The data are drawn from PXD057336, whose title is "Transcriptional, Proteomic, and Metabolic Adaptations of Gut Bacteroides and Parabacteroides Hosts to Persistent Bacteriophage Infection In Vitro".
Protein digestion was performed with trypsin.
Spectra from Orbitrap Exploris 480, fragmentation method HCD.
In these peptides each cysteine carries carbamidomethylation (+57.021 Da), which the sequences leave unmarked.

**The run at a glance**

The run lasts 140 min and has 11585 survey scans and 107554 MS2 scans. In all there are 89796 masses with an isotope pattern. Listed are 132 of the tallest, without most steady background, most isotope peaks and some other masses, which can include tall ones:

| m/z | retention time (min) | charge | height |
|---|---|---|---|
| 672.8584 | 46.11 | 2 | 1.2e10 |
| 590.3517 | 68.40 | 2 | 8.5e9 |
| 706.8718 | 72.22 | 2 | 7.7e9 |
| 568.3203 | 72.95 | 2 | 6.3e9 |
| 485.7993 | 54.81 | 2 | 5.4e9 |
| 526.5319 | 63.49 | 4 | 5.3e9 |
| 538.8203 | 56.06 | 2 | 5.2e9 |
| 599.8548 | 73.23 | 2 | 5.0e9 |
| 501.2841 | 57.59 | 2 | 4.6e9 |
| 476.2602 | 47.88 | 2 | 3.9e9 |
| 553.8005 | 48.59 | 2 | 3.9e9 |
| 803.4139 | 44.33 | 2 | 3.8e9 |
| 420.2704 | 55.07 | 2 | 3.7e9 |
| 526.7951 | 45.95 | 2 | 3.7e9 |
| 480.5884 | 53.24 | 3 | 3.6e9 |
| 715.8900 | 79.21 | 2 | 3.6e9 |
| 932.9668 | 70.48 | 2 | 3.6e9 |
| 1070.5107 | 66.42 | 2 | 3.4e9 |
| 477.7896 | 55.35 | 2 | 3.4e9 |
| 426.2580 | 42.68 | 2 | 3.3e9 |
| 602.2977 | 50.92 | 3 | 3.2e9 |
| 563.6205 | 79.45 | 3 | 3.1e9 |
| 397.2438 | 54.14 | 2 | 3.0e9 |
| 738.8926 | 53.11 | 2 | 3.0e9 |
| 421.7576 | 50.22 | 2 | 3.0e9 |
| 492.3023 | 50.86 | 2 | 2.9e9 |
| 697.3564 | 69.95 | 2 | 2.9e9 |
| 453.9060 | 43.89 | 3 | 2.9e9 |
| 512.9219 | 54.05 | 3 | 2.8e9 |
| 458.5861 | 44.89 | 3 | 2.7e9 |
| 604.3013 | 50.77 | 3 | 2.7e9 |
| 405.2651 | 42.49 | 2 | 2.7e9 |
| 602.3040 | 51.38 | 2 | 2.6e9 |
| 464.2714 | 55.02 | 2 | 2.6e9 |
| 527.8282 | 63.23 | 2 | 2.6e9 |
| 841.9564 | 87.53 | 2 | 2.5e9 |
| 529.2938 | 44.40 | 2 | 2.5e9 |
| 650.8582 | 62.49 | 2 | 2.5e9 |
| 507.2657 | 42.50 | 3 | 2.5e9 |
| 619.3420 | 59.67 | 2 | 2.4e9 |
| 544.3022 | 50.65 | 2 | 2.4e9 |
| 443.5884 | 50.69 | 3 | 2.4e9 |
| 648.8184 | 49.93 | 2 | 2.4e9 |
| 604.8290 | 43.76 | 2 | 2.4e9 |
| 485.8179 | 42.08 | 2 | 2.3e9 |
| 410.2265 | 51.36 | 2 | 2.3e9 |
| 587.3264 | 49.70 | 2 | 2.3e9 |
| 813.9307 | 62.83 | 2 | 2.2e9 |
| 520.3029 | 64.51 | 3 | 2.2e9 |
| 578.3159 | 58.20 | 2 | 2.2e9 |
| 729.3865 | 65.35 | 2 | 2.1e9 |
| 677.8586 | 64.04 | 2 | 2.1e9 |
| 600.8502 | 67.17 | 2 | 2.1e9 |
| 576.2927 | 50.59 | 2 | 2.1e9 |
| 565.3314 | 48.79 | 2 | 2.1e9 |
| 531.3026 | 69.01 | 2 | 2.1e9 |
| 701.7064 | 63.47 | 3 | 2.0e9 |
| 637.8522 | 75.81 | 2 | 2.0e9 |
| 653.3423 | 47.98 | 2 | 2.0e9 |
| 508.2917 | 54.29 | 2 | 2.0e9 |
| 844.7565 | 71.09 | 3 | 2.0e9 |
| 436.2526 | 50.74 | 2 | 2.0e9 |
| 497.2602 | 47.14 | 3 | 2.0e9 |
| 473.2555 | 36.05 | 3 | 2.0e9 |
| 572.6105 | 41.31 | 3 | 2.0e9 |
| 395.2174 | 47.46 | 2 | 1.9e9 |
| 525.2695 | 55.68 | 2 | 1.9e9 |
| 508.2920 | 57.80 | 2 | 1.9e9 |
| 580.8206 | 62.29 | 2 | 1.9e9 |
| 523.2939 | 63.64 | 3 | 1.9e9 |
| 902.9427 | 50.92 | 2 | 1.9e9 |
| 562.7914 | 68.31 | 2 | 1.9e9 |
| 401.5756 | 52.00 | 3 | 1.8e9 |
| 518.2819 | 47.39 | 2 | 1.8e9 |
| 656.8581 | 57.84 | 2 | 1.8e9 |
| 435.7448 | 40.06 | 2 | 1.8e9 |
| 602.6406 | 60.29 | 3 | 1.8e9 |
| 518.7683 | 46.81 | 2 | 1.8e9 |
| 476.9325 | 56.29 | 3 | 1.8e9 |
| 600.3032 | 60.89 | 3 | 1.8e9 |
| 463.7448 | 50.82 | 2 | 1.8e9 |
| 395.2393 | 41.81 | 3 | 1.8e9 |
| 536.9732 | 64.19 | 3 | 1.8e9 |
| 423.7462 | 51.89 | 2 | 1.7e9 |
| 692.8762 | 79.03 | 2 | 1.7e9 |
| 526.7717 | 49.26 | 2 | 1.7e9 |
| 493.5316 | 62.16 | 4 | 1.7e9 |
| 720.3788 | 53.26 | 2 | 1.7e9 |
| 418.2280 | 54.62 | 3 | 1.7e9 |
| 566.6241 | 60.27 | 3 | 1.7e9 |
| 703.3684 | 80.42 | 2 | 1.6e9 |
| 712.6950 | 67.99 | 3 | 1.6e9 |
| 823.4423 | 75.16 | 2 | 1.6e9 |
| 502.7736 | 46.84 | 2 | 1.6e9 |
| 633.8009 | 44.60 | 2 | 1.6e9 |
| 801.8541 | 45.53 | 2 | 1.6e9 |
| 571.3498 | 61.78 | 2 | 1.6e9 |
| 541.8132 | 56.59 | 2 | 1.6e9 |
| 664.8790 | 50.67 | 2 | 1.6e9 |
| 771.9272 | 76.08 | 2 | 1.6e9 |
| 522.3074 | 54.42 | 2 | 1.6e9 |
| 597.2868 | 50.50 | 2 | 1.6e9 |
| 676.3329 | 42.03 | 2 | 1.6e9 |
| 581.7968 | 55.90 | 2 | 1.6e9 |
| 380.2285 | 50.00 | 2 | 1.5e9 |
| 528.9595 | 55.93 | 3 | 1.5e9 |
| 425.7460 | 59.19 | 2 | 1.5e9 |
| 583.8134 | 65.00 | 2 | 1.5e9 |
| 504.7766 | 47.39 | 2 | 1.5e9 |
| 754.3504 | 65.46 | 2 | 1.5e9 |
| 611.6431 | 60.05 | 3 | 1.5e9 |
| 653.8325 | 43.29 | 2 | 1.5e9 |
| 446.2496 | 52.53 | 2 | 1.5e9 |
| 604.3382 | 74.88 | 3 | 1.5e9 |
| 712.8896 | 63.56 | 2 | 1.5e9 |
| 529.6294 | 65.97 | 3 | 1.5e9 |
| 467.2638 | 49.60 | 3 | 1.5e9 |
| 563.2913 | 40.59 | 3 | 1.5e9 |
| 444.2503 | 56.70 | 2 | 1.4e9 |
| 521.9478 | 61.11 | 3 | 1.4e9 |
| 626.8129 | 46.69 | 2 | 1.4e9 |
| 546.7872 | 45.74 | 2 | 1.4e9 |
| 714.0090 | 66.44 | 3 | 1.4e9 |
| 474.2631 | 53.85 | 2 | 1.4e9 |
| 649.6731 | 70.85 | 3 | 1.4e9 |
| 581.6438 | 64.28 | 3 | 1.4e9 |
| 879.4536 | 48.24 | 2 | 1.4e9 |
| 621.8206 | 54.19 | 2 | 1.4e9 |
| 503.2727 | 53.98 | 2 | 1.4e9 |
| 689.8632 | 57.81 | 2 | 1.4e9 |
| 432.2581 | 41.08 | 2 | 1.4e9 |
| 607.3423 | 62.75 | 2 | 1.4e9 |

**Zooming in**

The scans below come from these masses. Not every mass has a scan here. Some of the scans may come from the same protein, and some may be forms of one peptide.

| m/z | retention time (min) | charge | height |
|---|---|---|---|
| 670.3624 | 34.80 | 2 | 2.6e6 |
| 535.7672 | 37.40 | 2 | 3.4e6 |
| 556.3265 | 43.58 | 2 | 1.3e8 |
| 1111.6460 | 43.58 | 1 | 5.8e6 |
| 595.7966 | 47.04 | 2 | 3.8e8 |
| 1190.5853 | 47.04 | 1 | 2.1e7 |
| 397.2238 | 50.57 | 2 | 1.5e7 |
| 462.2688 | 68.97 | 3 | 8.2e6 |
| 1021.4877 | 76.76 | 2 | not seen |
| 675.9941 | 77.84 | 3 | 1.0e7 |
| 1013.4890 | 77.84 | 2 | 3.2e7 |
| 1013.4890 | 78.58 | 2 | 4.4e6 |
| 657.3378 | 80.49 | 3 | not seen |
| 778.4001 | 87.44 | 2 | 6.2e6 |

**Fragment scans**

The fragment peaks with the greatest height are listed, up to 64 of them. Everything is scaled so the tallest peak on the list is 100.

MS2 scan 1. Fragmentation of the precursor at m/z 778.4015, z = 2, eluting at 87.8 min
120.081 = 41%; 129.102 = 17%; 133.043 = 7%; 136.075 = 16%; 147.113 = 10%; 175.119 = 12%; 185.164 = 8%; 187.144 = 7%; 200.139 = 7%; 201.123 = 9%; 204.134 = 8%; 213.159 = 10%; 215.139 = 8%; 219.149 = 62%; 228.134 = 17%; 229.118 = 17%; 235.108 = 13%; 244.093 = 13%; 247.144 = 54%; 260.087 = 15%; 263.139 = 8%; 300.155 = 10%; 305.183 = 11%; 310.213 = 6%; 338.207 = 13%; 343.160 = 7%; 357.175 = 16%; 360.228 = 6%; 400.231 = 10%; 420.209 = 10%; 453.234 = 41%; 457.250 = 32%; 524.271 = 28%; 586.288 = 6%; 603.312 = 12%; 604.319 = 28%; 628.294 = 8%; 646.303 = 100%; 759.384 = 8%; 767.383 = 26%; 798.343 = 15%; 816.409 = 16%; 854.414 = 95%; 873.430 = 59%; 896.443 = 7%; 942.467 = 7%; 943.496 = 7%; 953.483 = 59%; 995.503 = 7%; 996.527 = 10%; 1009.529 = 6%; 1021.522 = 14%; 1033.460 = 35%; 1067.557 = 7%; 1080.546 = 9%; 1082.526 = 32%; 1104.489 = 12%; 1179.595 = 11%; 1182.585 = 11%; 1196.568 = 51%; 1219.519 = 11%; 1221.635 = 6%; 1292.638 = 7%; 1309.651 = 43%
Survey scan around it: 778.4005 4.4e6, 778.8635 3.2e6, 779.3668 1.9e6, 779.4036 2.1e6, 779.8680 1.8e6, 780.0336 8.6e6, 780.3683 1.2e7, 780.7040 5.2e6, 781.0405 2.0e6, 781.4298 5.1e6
Interpretation: FVLNEVSYFGPGAR
Confidence: very high
Not ruled out: -
Source protein: Lactaldehyde reductase (DWX27_09000, A0AAQ0RT70, Bacteroides intestinalis)
Interpreted peaks: 854.414 (y8) | 219.149 (a2) | 953.483 (y9) | 247.144 (b2) | 1196.568 (y11) | 1309.651 (y12) | 120.081 (Imm-F) | 1082.526 (y10) | 457.250 (y5) | 604.319 (y6) | 767.383 (y7) | 229.118 (EV internal) | 228.134 (LN internal) | 357.175 (LNE internal) | 136.075 (Imm-Y) | 244.093 (NE internal) | 175.119 (y1) | 603.312 (b5) | 213.159 (VL internal) | 400.231 (y4) | 201.123 (EV-CO internal) | 185.164 (VL-CO internal) | 1292.638 (b12-H2O) | 343.160 (NEV internal) | 200.139 (LN-CO internal) | 360.228 (b3) | 586.288 (b5-NH3)

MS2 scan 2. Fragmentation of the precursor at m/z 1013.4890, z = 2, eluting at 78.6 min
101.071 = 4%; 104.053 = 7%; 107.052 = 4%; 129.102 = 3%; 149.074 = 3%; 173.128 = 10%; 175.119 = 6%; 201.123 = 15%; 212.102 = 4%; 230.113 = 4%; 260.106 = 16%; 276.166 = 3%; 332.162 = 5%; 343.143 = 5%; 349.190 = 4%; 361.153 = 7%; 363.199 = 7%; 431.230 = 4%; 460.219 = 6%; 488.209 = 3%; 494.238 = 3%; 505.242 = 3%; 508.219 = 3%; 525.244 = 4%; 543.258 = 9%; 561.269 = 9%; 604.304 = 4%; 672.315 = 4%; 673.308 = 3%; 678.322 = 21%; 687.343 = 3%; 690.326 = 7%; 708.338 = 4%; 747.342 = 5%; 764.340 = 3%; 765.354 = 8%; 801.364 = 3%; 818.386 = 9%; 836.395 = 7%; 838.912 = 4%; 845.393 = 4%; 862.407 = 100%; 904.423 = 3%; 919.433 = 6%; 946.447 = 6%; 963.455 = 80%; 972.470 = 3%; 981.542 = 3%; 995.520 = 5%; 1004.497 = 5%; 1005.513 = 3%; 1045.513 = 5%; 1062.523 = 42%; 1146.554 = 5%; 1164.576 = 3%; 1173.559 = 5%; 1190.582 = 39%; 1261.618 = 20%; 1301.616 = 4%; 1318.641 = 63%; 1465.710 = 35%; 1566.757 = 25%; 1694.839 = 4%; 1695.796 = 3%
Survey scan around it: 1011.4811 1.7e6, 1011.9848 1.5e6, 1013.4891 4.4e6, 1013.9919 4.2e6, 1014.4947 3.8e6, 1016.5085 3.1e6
Interpretation: SIMQTFGAQVTPSPSMSTR
Confidence: very high
Not ruled out: -
Source protein: Tryptophan synthase beta chain (trpB, A0A3E4IAD5, Bacteroides intestinalis)
Interpreted peaks: 862.407 (y8) | 963.455 (y9) | 1318.641 (y13) | 1062.523 (y10) | 1190.582 (y11) | 1465.710 (y14) | 1566.757 (y15) | 678.322 (y6) | 1261.618 (b12) | 260.106 (MQ internal) | 201.123 (b2) | 173.128 (a2) | 818.386 (b8-H2O) | 561.269 (b5) | 543.258 (b5-H2O) | 765.354 (b7) | 361.153 (MQT internal) | 836.395 (b8) | 104.053 (Imm-M) | 690.326 (b6-H2O) | 363.199 (y3) | 175.119 (y1) | 946.447 (b9-H2O) | 460.219 (b4) | 332.162 (b3) | 343.143 (MQT-H2O internal) | 1173.559 (y11-NH3) | 1045.513 (b10-H2O) | 1146.554 (b11-H2O) | 747.342 (b7-H2O) | 708.338 (b6) | 230.113 (QT internal) | 212.102 (QT-H2O internal) | 1301.616 (y13-NH3) | 101.071 (Imm-Q) | 838.912 (y16-H2O²⁺) | 1164.576 (b11) | 494.238 (y4) | 508.219 (MQTF internal) | 276.166 (y2) | 904.423 (y17-H2O²⁺)

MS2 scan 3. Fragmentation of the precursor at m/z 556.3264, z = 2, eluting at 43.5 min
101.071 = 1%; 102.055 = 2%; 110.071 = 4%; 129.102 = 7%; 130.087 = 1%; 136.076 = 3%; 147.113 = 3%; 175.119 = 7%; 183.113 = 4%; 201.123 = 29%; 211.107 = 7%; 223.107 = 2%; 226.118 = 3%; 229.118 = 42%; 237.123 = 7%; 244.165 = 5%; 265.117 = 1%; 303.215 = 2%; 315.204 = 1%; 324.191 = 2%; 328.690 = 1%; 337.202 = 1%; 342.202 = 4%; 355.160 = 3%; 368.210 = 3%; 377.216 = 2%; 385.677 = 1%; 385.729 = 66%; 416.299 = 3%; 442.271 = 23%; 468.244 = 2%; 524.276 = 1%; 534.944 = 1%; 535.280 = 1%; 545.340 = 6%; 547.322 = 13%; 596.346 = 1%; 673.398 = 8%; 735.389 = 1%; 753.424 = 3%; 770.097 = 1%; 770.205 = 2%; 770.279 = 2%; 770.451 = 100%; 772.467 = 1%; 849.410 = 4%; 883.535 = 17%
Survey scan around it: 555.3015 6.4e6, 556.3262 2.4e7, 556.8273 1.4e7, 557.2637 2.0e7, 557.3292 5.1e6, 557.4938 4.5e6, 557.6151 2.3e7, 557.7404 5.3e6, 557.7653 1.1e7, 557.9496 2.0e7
Interpretation: EVLPQEIKR
Confidence: very high
Not ruled out: -
Source protein: Lactaldehyde reductase (DWX27_09000, A0AAQ0RT70, Bacteroides intestinalis)
Interpreted peaks: 770.451 (y6) | 385.729 (y6²⁺) | 229.118 (b2) | 201.123 (a2) | 442.271 (y7²⁺) | 883.535 (y7) | 547.322 (precursor-H2O²⁺) | 673.398 (y5) | 175.119 (y1) | 211.107 (b2-H2O) | 545.340 (y4) | 342.202 (b3) | 226.118 (PQ internal) | 416.299 (y3) | 355.160 (PQE internal) | 753.424 (y6-NH3) | 324.191 (b3-H2O) | 468.244 (LPQE internal) | 303.215 (y2) | 102.055 (a1) | 377.216 (y6-NH3²⁺) | 337.202 (y5²⁺) | 101.071 (Imm-Q) | 328.690 (y5-NH3²⁺)

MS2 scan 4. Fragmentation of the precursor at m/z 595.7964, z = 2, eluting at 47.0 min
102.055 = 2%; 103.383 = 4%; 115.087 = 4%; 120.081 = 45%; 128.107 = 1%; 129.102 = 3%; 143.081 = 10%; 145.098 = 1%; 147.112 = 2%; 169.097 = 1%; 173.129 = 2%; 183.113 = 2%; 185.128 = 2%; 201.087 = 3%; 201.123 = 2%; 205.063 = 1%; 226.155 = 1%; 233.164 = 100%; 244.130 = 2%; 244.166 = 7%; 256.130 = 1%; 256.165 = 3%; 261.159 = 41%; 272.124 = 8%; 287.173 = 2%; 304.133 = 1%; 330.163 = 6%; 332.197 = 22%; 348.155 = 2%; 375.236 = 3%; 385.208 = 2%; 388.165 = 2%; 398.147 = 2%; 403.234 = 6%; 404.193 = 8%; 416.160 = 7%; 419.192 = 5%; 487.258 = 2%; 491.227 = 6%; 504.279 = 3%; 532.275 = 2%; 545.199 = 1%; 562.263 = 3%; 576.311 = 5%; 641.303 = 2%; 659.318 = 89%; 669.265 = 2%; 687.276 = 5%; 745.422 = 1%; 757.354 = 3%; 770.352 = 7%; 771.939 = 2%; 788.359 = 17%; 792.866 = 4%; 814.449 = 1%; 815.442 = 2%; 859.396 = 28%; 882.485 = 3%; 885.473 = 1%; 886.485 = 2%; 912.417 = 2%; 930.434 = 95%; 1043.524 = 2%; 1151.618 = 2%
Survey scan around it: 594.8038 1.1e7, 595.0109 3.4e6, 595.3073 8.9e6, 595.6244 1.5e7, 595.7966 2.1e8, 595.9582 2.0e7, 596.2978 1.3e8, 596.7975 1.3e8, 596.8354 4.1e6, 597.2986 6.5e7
Interpretation: FIAAEPASCPK
Confidence: very high
Not ruled out: -
Source protein: Tryptophan synthase beta chain (trpB, A0A3E4IAD5, Bacteroides intestinalis)
Interpreted peaks: 233.164 (a2) | 930.434 (y9) | 659.318 (y6) | 120.081 (Imm-F) | 261.159 (b2) | 859.396 (y8) | 332.197 (b3) | 788.359 (y7) | 143.081 (AA internal) | 272.124 (AAE internal) | 404.193 (y3) | 416.160 (PASC internal) | 770.352 (y7-H2O) | 244.166 (y2) | 330.163 (y6²⁺) | 491.227 (y4) | 403.234 (b4) | 115.087 (AA-CO internal) | 562.263 (y5) | 375.236 (a4) | 129.102 (y1-H2O) | 256.165 (IAA internal) | 504.279 (a5) | 201.087 (AE internal) | 532.275 (b5) | 185.128 (IA internal) | 641.303 (y6-H2O) | 385.208 (IAAE internal) | 912.417 (y9-H2O) | 102.055 (Imm-E) | 1043.524 (y10) | 147.112 (y1) | 256.130 (PAS internal) | 169.097 (PA internal) | 226.155 (y2-H2O)

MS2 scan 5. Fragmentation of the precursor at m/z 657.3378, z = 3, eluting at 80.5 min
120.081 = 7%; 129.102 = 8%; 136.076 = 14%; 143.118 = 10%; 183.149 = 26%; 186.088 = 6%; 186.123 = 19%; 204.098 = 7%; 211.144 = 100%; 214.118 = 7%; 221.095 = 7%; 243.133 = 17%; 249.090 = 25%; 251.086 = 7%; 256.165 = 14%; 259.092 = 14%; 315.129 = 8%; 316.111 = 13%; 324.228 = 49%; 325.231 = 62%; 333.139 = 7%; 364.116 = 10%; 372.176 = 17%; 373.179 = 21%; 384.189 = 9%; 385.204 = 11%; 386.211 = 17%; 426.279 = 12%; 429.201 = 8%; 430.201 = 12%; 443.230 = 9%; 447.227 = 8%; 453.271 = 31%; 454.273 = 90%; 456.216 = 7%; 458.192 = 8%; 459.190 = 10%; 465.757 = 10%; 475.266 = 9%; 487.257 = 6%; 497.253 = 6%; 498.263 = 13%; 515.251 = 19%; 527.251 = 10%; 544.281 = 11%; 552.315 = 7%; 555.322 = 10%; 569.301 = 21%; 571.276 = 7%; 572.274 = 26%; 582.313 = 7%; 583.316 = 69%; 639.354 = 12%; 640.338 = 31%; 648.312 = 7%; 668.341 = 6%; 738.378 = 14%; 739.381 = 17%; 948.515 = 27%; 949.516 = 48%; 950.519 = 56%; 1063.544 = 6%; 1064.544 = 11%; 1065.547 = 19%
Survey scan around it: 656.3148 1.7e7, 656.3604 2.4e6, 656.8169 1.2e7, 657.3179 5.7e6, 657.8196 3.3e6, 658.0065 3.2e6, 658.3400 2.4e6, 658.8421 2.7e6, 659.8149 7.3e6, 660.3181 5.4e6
Interpretation: no reliable match
A peptide near this m/z would explain some peaks: M[+15.9949]TDPIADYLTR, 2+, precursor 656.31. Ions: 249.090 (b2) | 364.116 (b3) | 552.315 (y4) | 738.378 (y6) | 948.515 (y8) | 1063.544 (y9)

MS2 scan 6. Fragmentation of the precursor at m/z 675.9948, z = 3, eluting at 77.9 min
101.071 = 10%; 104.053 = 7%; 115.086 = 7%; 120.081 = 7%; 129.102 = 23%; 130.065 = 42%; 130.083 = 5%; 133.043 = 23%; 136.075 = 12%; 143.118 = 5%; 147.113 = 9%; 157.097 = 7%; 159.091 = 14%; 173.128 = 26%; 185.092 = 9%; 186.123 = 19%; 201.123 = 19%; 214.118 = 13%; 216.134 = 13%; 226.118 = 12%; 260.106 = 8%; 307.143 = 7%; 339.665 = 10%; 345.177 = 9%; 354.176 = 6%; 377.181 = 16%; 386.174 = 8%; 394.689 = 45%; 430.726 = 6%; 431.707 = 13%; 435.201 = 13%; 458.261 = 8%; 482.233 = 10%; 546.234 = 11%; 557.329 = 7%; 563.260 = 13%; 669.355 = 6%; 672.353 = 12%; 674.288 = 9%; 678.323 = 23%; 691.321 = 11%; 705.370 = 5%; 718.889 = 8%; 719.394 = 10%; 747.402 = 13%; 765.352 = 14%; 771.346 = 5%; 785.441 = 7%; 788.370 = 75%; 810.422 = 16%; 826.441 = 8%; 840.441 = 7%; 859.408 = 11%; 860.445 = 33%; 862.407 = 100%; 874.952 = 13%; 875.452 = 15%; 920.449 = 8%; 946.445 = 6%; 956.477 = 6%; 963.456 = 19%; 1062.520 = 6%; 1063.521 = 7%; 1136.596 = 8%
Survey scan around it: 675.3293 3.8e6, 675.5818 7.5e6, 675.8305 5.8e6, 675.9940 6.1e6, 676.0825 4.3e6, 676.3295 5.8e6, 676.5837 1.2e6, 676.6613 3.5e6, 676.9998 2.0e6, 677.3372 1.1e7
The same neutral mass as scan 2, in a different charge state. Shared peaks include that scan's b2, b7, y6, y8, y9 and y10.
Interpretation: SIMQTFGAQVTPSPSMSTR
Confidence: high
Not ruled out: -
Source protein: Tryptophan synthase beta chain (trpB, A0A3E4IAD5, Bacteroides intestinalis)
Interpreted peaks: 862.407 (y8) | 173.128 (a2) | 678.323 (y6) | 201.123 (b2) | 963.456 (y9) | 377.181 (QTF internal) | 765.352 (b7) | 563.260 (y5-H2O) | 431.707 (y8²⁺) | 339.665 (y6²⁺) | 482.233 (y9²⁺) | 101.071 (Imm-Q) | 104.053 (Imm-M) | 120.081 (Imm-F) | 1063.521 (b10) | 1062.520 (y10) | 946.445 (b9-H2O)
Likely also present: SKEIVDISGLTHGVGWCAPQQGACK, 4+, precursor 675.33. Ions: 147.113 (y1) | 216.134 (b2) | 307.143 (y2) | 345.177 (b3) | 435.201 (y4) | 458.261 (b4) | 557.329 (b5) | 672.353 (b6) | 691.321 (y6) | 785.441 (b7) | 788.370 (y7) | 859.408 (y8)

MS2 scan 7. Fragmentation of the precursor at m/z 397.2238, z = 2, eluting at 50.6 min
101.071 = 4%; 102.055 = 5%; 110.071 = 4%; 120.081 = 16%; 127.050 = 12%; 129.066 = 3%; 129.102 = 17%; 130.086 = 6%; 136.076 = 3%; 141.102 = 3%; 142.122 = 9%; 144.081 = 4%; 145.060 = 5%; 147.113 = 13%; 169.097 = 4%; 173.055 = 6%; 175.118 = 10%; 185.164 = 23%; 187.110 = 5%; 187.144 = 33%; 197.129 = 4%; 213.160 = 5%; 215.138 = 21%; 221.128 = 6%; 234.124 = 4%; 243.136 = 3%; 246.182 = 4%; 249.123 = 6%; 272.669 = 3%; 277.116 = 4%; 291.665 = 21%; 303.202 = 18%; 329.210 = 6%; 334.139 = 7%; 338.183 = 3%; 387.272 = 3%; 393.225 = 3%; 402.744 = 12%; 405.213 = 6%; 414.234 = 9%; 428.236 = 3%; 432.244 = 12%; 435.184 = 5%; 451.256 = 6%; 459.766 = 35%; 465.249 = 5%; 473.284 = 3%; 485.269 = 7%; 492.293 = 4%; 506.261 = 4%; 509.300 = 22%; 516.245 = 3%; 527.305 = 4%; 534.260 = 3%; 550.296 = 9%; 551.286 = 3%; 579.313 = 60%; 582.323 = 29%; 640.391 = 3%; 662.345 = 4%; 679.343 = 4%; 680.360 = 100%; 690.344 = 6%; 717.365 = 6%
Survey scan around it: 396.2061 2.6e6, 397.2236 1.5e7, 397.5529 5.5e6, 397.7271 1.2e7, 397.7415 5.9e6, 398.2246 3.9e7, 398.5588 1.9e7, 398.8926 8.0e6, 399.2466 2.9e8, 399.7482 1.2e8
Interpretation: ITFEGVK
Confidence: high
Not ruled out: -
Source protein: Arabinan endo-1,5-alpha-L-arabinosidase (DW712_19685, A0A414L319, Bacteroides intestinalis)
Interpreted peaks: 680.360 (y6) | 579.313 (y5) | 187.144 (a2) | 215.138 (b2) | 303.202 (y3) | 129.102 (y1-H2O) | 120.081 (Imm-F) | 147.113 (y1) | 432.244 (y4) | 414.234 (y4-H2O) | 334.139 (FEG internal) | 130.086 (y1-NH3) | 221.128 (TF-CO internal) | 249.123 (TF internal) | 102.055 (Imm-E) | 435.184 (TFEG internal) | 277.116 (FE internal) | 662.345 (y6-H2O) | 246.182 (y2) | 197.129 (b2-H2O)

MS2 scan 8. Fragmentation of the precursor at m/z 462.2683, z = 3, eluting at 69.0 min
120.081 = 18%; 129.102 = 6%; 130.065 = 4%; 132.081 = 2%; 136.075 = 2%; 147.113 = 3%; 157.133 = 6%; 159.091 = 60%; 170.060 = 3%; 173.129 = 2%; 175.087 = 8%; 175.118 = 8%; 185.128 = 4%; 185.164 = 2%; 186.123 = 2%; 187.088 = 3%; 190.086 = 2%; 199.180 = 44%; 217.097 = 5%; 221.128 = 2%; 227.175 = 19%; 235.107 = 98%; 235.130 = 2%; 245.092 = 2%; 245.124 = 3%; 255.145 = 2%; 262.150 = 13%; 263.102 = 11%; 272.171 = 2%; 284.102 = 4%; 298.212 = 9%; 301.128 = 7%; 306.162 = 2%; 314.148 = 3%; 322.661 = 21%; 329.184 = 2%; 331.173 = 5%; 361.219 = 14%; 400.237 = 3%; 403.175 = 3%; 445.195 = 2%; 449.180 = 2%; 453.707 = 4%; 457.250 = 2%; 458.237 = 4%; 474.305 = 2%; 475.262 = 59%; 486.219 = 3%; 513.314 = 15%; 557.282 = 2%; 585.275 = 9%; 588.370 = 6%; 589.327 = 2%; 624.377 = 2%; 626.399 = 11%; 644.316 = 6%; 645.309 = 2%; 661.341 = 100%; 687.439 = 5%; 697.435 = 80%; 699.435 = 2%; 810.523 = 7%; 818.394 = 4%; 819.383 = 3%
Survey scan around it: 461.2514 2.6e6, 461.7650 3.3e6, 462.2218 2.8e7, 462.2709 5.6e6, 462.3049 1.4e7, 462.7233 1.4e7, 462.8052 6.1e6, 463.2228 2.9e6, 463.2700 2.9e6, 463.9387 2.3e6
Interpretation: YHGAGVIVSQLLK
Confidence: high
Not ruled out: -
Source protein: Tryptophan synthase beta chain (trpB, A0A3E4IAD5, Bacteroides intestinalis)
Interpreted peaks: 585.275 (b6) | 301.128 (b2) | 588.370 (y5) | 129.102 (y1-H2O) | 687.439 (y6) | 147.113 (y1) | 557.282 (a6) | 136.075 (Imm-Y)
Likely also present: IIAILQPR, 2+, precursor 462.30. Ions: 175.118 (y1) | 227.175 (b2) | 272.171 (y2) | 298.212 (b3) | 513.314 (y4) | 626.399 (y5) | 697.435 (y6) | 810.523 (y7)

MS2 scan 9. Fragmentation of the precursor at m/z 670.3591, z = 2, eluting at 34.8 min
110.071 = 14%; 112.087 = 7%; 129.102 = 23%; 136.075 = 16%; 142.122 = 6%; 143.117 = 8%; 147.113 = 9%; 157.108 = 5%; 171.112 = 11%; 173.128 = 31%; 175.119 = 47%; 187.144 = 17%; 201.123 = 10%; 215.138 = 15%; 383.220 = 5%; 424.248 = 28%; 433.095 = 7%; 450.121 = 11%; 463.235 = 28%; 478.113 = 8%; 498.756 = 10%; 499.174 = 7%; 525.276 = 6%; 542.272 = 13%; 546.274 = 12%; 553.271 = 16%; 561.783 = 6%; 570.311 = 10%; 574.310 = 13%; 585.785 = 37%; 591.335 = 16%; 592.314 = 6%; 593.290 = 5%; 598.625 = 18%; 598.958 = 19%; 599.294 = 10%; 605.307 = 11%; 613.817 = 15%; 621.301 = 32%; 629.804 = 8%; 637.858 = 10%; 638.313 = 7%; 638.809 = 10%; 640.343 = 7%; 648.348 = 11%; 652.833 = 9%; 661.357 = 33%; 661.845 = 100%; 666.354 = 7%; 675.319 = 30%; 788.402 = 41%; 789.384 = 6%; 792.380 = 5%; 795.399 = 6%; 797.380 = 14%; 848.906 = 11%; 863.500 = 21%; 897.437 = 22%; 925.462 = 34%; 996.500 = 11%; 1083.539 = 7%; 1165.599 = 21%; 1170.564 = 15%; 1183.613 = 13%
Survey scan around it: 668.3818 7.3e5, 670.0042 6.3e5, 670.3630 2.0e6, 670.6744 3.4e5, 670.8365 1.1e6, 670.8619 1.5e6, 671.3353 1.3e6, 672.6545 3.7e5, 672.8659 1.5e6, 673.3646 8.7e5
Interpretation: ISYEQKPYRR
Confidence: very high
Not ruled out: -
Source protein: Tryptophan synthase beta chain (trpB, A0A3E4IAD5, Bacteroides intestinalis)
Interpreted peaks: 661.845 (precursor-NH3²⁺) | 175.119 (y1) | 661.357 (precursor-H2O²⁺) | 173.128 (a2) | 424.248 (y6²⁺) | 1165.599 (b9) | 136.075 (Imm-Y) | 591.335 (y4) | 613.817 (y9²⁺) | 574.310 (y4-NH3) | 605.307 (y9-NH3²⁺) | 201.123 (b2) | 112.087 (Imm-R-NH3) | 561.783 (y8-NH3²⁺) | 157.108 (y1-H2O)
Likely also present: VASSAHIEYHAR, 2+, precursor 670.84. Ions: 171.112 (b2) | 546.274 (y4) | 553.271 (b6) | 666.354 (b7) | 675.319 (y5) | 788.402 (y6) | 795.399 (b8) | 925.462 (y7) | 996.500 (y8) | 1170.564 (y10)

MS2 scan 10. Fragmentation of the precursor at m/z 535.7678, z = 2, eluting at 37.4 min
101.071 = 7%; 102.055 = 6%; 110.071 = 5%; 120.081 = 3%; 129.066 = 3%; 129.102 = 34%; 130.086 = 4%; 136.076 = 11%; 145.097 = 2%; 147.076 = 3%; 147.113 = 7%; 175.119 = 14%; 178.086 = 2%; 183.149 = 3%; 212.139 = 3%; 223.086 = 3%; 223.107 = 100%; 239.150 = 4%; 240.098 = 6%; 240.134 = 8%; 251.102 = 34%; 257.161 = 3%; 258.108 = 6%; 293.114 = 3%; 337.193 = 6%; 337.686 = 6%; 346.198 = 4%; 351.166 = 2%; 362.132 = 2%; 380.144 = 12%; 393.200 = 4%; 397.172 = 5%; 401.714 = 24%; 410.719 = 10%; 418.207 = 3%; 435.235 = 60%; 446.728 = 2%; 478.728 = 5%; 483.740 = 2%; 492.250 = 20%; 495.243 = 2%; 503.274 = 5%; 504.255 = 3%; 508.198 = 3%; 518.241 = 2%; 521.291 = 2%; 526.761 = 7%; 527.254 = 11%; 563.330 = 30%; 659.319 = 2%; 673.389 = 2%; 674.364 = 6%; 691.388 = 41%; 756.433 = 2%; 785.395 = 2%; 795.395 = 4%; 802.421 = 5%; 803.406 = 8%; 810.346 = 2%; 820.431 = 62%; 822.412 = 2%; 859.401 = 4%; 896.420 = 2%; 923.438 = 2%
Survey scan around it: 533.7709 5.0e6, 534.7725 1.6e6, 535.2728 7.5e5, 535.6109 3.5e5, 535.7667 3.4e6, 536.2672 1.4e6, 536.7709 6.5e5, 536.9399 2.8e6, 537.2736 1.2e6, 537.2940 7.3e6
Interpretation: SYEQKPYR
Confidence: very high
Not ruled out: -
Source protein: Tryptophan synthase beta chain (trpB, A0A3E4IAD5, Bacteroides intestinalis)
Interpreted peaks: 223.107 (a2) | 820.431 (y6) | 435.235 (y3) | 691.388 (y5) | 251.102 (b2) | 563.330 (y4) | 401.714 (y6-H2O²⁺) | 492.250 (y7²⁺) | 175.119 (y1) | 380.144 (b3) | 527.254 (precursor-NH3²⁺) | 136.076 (Imm-Y) | 410.719 (y6²⁺) | 803.406 (y6-NH3) | 101.071 (Imm-Q) | 526.761 (precursor-H2O²⁺) | 337.686 (y5-NH3²⁺) | 102.055 (Imm-E) | 258.108 (EQ internal) | 674.364 (y5-NH3) | 240.098 (EQ-H2O internal) | 802.421 (y6-H2O) | 346.198 (y5²⁺) | 418.207 (y3-NH3) | 257.161 (QK internal) | 293.114 (YE internal) | 483.740 (y7-NH3²⁺) | 362.132 (b3-H2O) | 896.420 (b7)

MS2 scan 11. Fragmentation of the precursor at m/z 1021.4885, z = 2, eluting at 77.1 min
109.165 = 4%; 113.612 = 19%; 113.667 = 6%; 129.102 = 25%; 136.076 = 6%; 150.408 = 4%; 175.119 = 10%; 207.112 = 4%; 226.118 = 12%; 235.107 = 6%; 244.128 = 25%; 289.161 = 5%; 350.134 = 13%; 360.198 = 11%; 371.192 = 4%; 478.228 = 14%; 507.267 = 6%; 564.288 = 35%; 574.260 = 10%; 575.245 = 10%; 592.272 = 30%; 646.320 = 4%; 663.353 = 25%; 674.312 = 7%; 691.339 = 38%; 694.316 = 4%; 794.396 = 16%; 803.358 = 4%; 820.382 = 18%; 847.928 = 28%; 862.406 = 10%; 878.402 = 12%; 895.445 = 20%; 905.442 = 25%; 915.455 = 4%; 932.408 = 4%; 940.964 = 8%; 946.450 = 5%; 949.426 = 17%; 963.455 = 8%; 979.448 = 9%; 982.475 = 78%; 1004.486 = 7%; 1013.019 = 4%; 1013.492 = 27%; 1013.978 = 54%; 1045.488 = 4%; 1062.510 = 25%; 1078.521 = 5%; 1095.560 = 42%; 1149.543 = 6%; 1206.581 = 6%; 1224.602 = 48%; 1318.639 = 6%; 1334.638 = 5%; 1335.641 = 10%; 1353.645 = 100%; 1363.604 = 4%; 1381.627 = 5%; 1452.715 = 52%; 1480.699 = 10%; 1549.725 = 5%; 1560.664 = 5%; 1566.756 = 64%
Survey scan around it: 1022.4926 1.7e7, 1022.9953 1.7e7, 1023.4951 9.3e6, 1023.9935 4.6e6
Against scan 2, the neutral mass is about 16.00 Da heavier. Recurring here: scan 2's y1. Shifted by that mass: that scan's y6 to 694.316, y8 to 878.402, y9 to 979.448, y10 to 1078.521, y11 to 1206.581.
Interpretation: SIMQTFGAQVTPSPSM[+15.9949]STR
Confidence: high
Not ruled out: SIM[+15.9949]QTFGAQVTPSPSMSTR [very low]
Source protein: Tryptophan synthase beta chain (trpB, A0A3E4IAD5, Bacteroides intestinalis)
Interpreted peaks, assuming the first: 878.402 (y8) | 175.119 (y1) | 979.448 (y9) | 1206.581 (y11) | 946.450 (b9-H2O) | 1334.638 (y13) | 1078.521 (y10) | 915.455 (y9-CH4SO) | 694.316 (y6)
Likely also present: YADKNVEEISTMVGFANR, 2+, precursor 1022.48. Ions: 235.107 (b2) | 289.161 (y2) | 350.134 (b3) | 360.198 (y3) | 478.228 (b4) | 507.267 (y4) | 564.288 (y5) | 592.272 (b5) | 663.353 (y6) | 691.339 (b6) | 794.396 (y7) | 820.382 (b7) | 895.445 (y8) | 949.426 (b8) | 982.475 (y9) | 1062.510 (b9) | 1095.560 (y10) | 1149.543 (b10) | 1224.602 (y11) | 1353.645 (y12) | 1381.627 (b12) | 1452.715 (y13) | 1480.699 (b13) | 1566.756 (y14)

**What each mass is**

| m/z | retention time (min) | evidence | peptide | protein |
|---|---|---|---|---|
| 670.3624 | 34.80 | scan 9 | ISYEQKPYRR | trpB |
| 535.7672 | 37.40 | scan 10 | SYEQKPYR | trpB |
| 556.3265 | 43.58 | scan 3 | EVLPQEIKR | Lactaldehyde reductase (A0AAQ0RT70) |
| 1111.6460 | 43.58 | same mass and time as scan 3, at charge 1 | EVLPQEIKR | Lactaldehyde reductase (A0AAQ0RT70) |
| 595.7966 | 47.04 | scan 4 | FIAAEPASCPK | trpB |
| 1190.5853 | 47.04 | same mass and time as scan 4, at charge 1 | FIAAEPASCPK | trpB |
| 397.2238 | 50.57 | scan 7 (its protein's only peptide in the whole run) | ITFEGVK | Arabinan endo-1,5-alpha-L-arabinosidase (A0A414L319) (rests on one peptide) |
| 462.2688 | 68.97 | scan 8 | YHGAGVIVSQLLK | trpB |
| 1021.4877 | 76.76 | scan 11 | SIMQTFGAQVTPSPSM[+15.9949]STR (site uncertain) | trpB |
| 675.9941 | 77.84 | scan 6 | SIMQTFGAQVTPSPSMSTR | trpB |
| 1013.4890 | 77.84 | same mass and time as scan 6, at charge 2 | SIMQTFGAQVTPSPSMSTR | trpB |
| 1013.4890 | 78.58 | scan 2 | SIMQTFGAQVTPSPSMSTR | trpB |
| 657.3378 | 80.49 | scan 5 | not assigned | - |
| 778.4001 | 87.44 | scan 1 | FVLNEVSYFGPGAR | Lactaldehyde reductase (A0AAQ0RT70) |

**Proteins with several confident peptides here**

- Scans 1 and 3: 2 peptides of Lactaldehyde reductase (DWX27_09000, A0AAQ0RT70, Bacteroides intestinalis). These scans cover residues 5-27 of its 384 residues.
- Scans 2, 4, 6, 8, 9, 10 and 11: 5 peptides of Tryptophan synthase beta chain (trpB, A0A3E4IAD5, Bacteroides intestinalis). These scans cover residues 165-193, 292-302 and 343-355 of its 455 residues.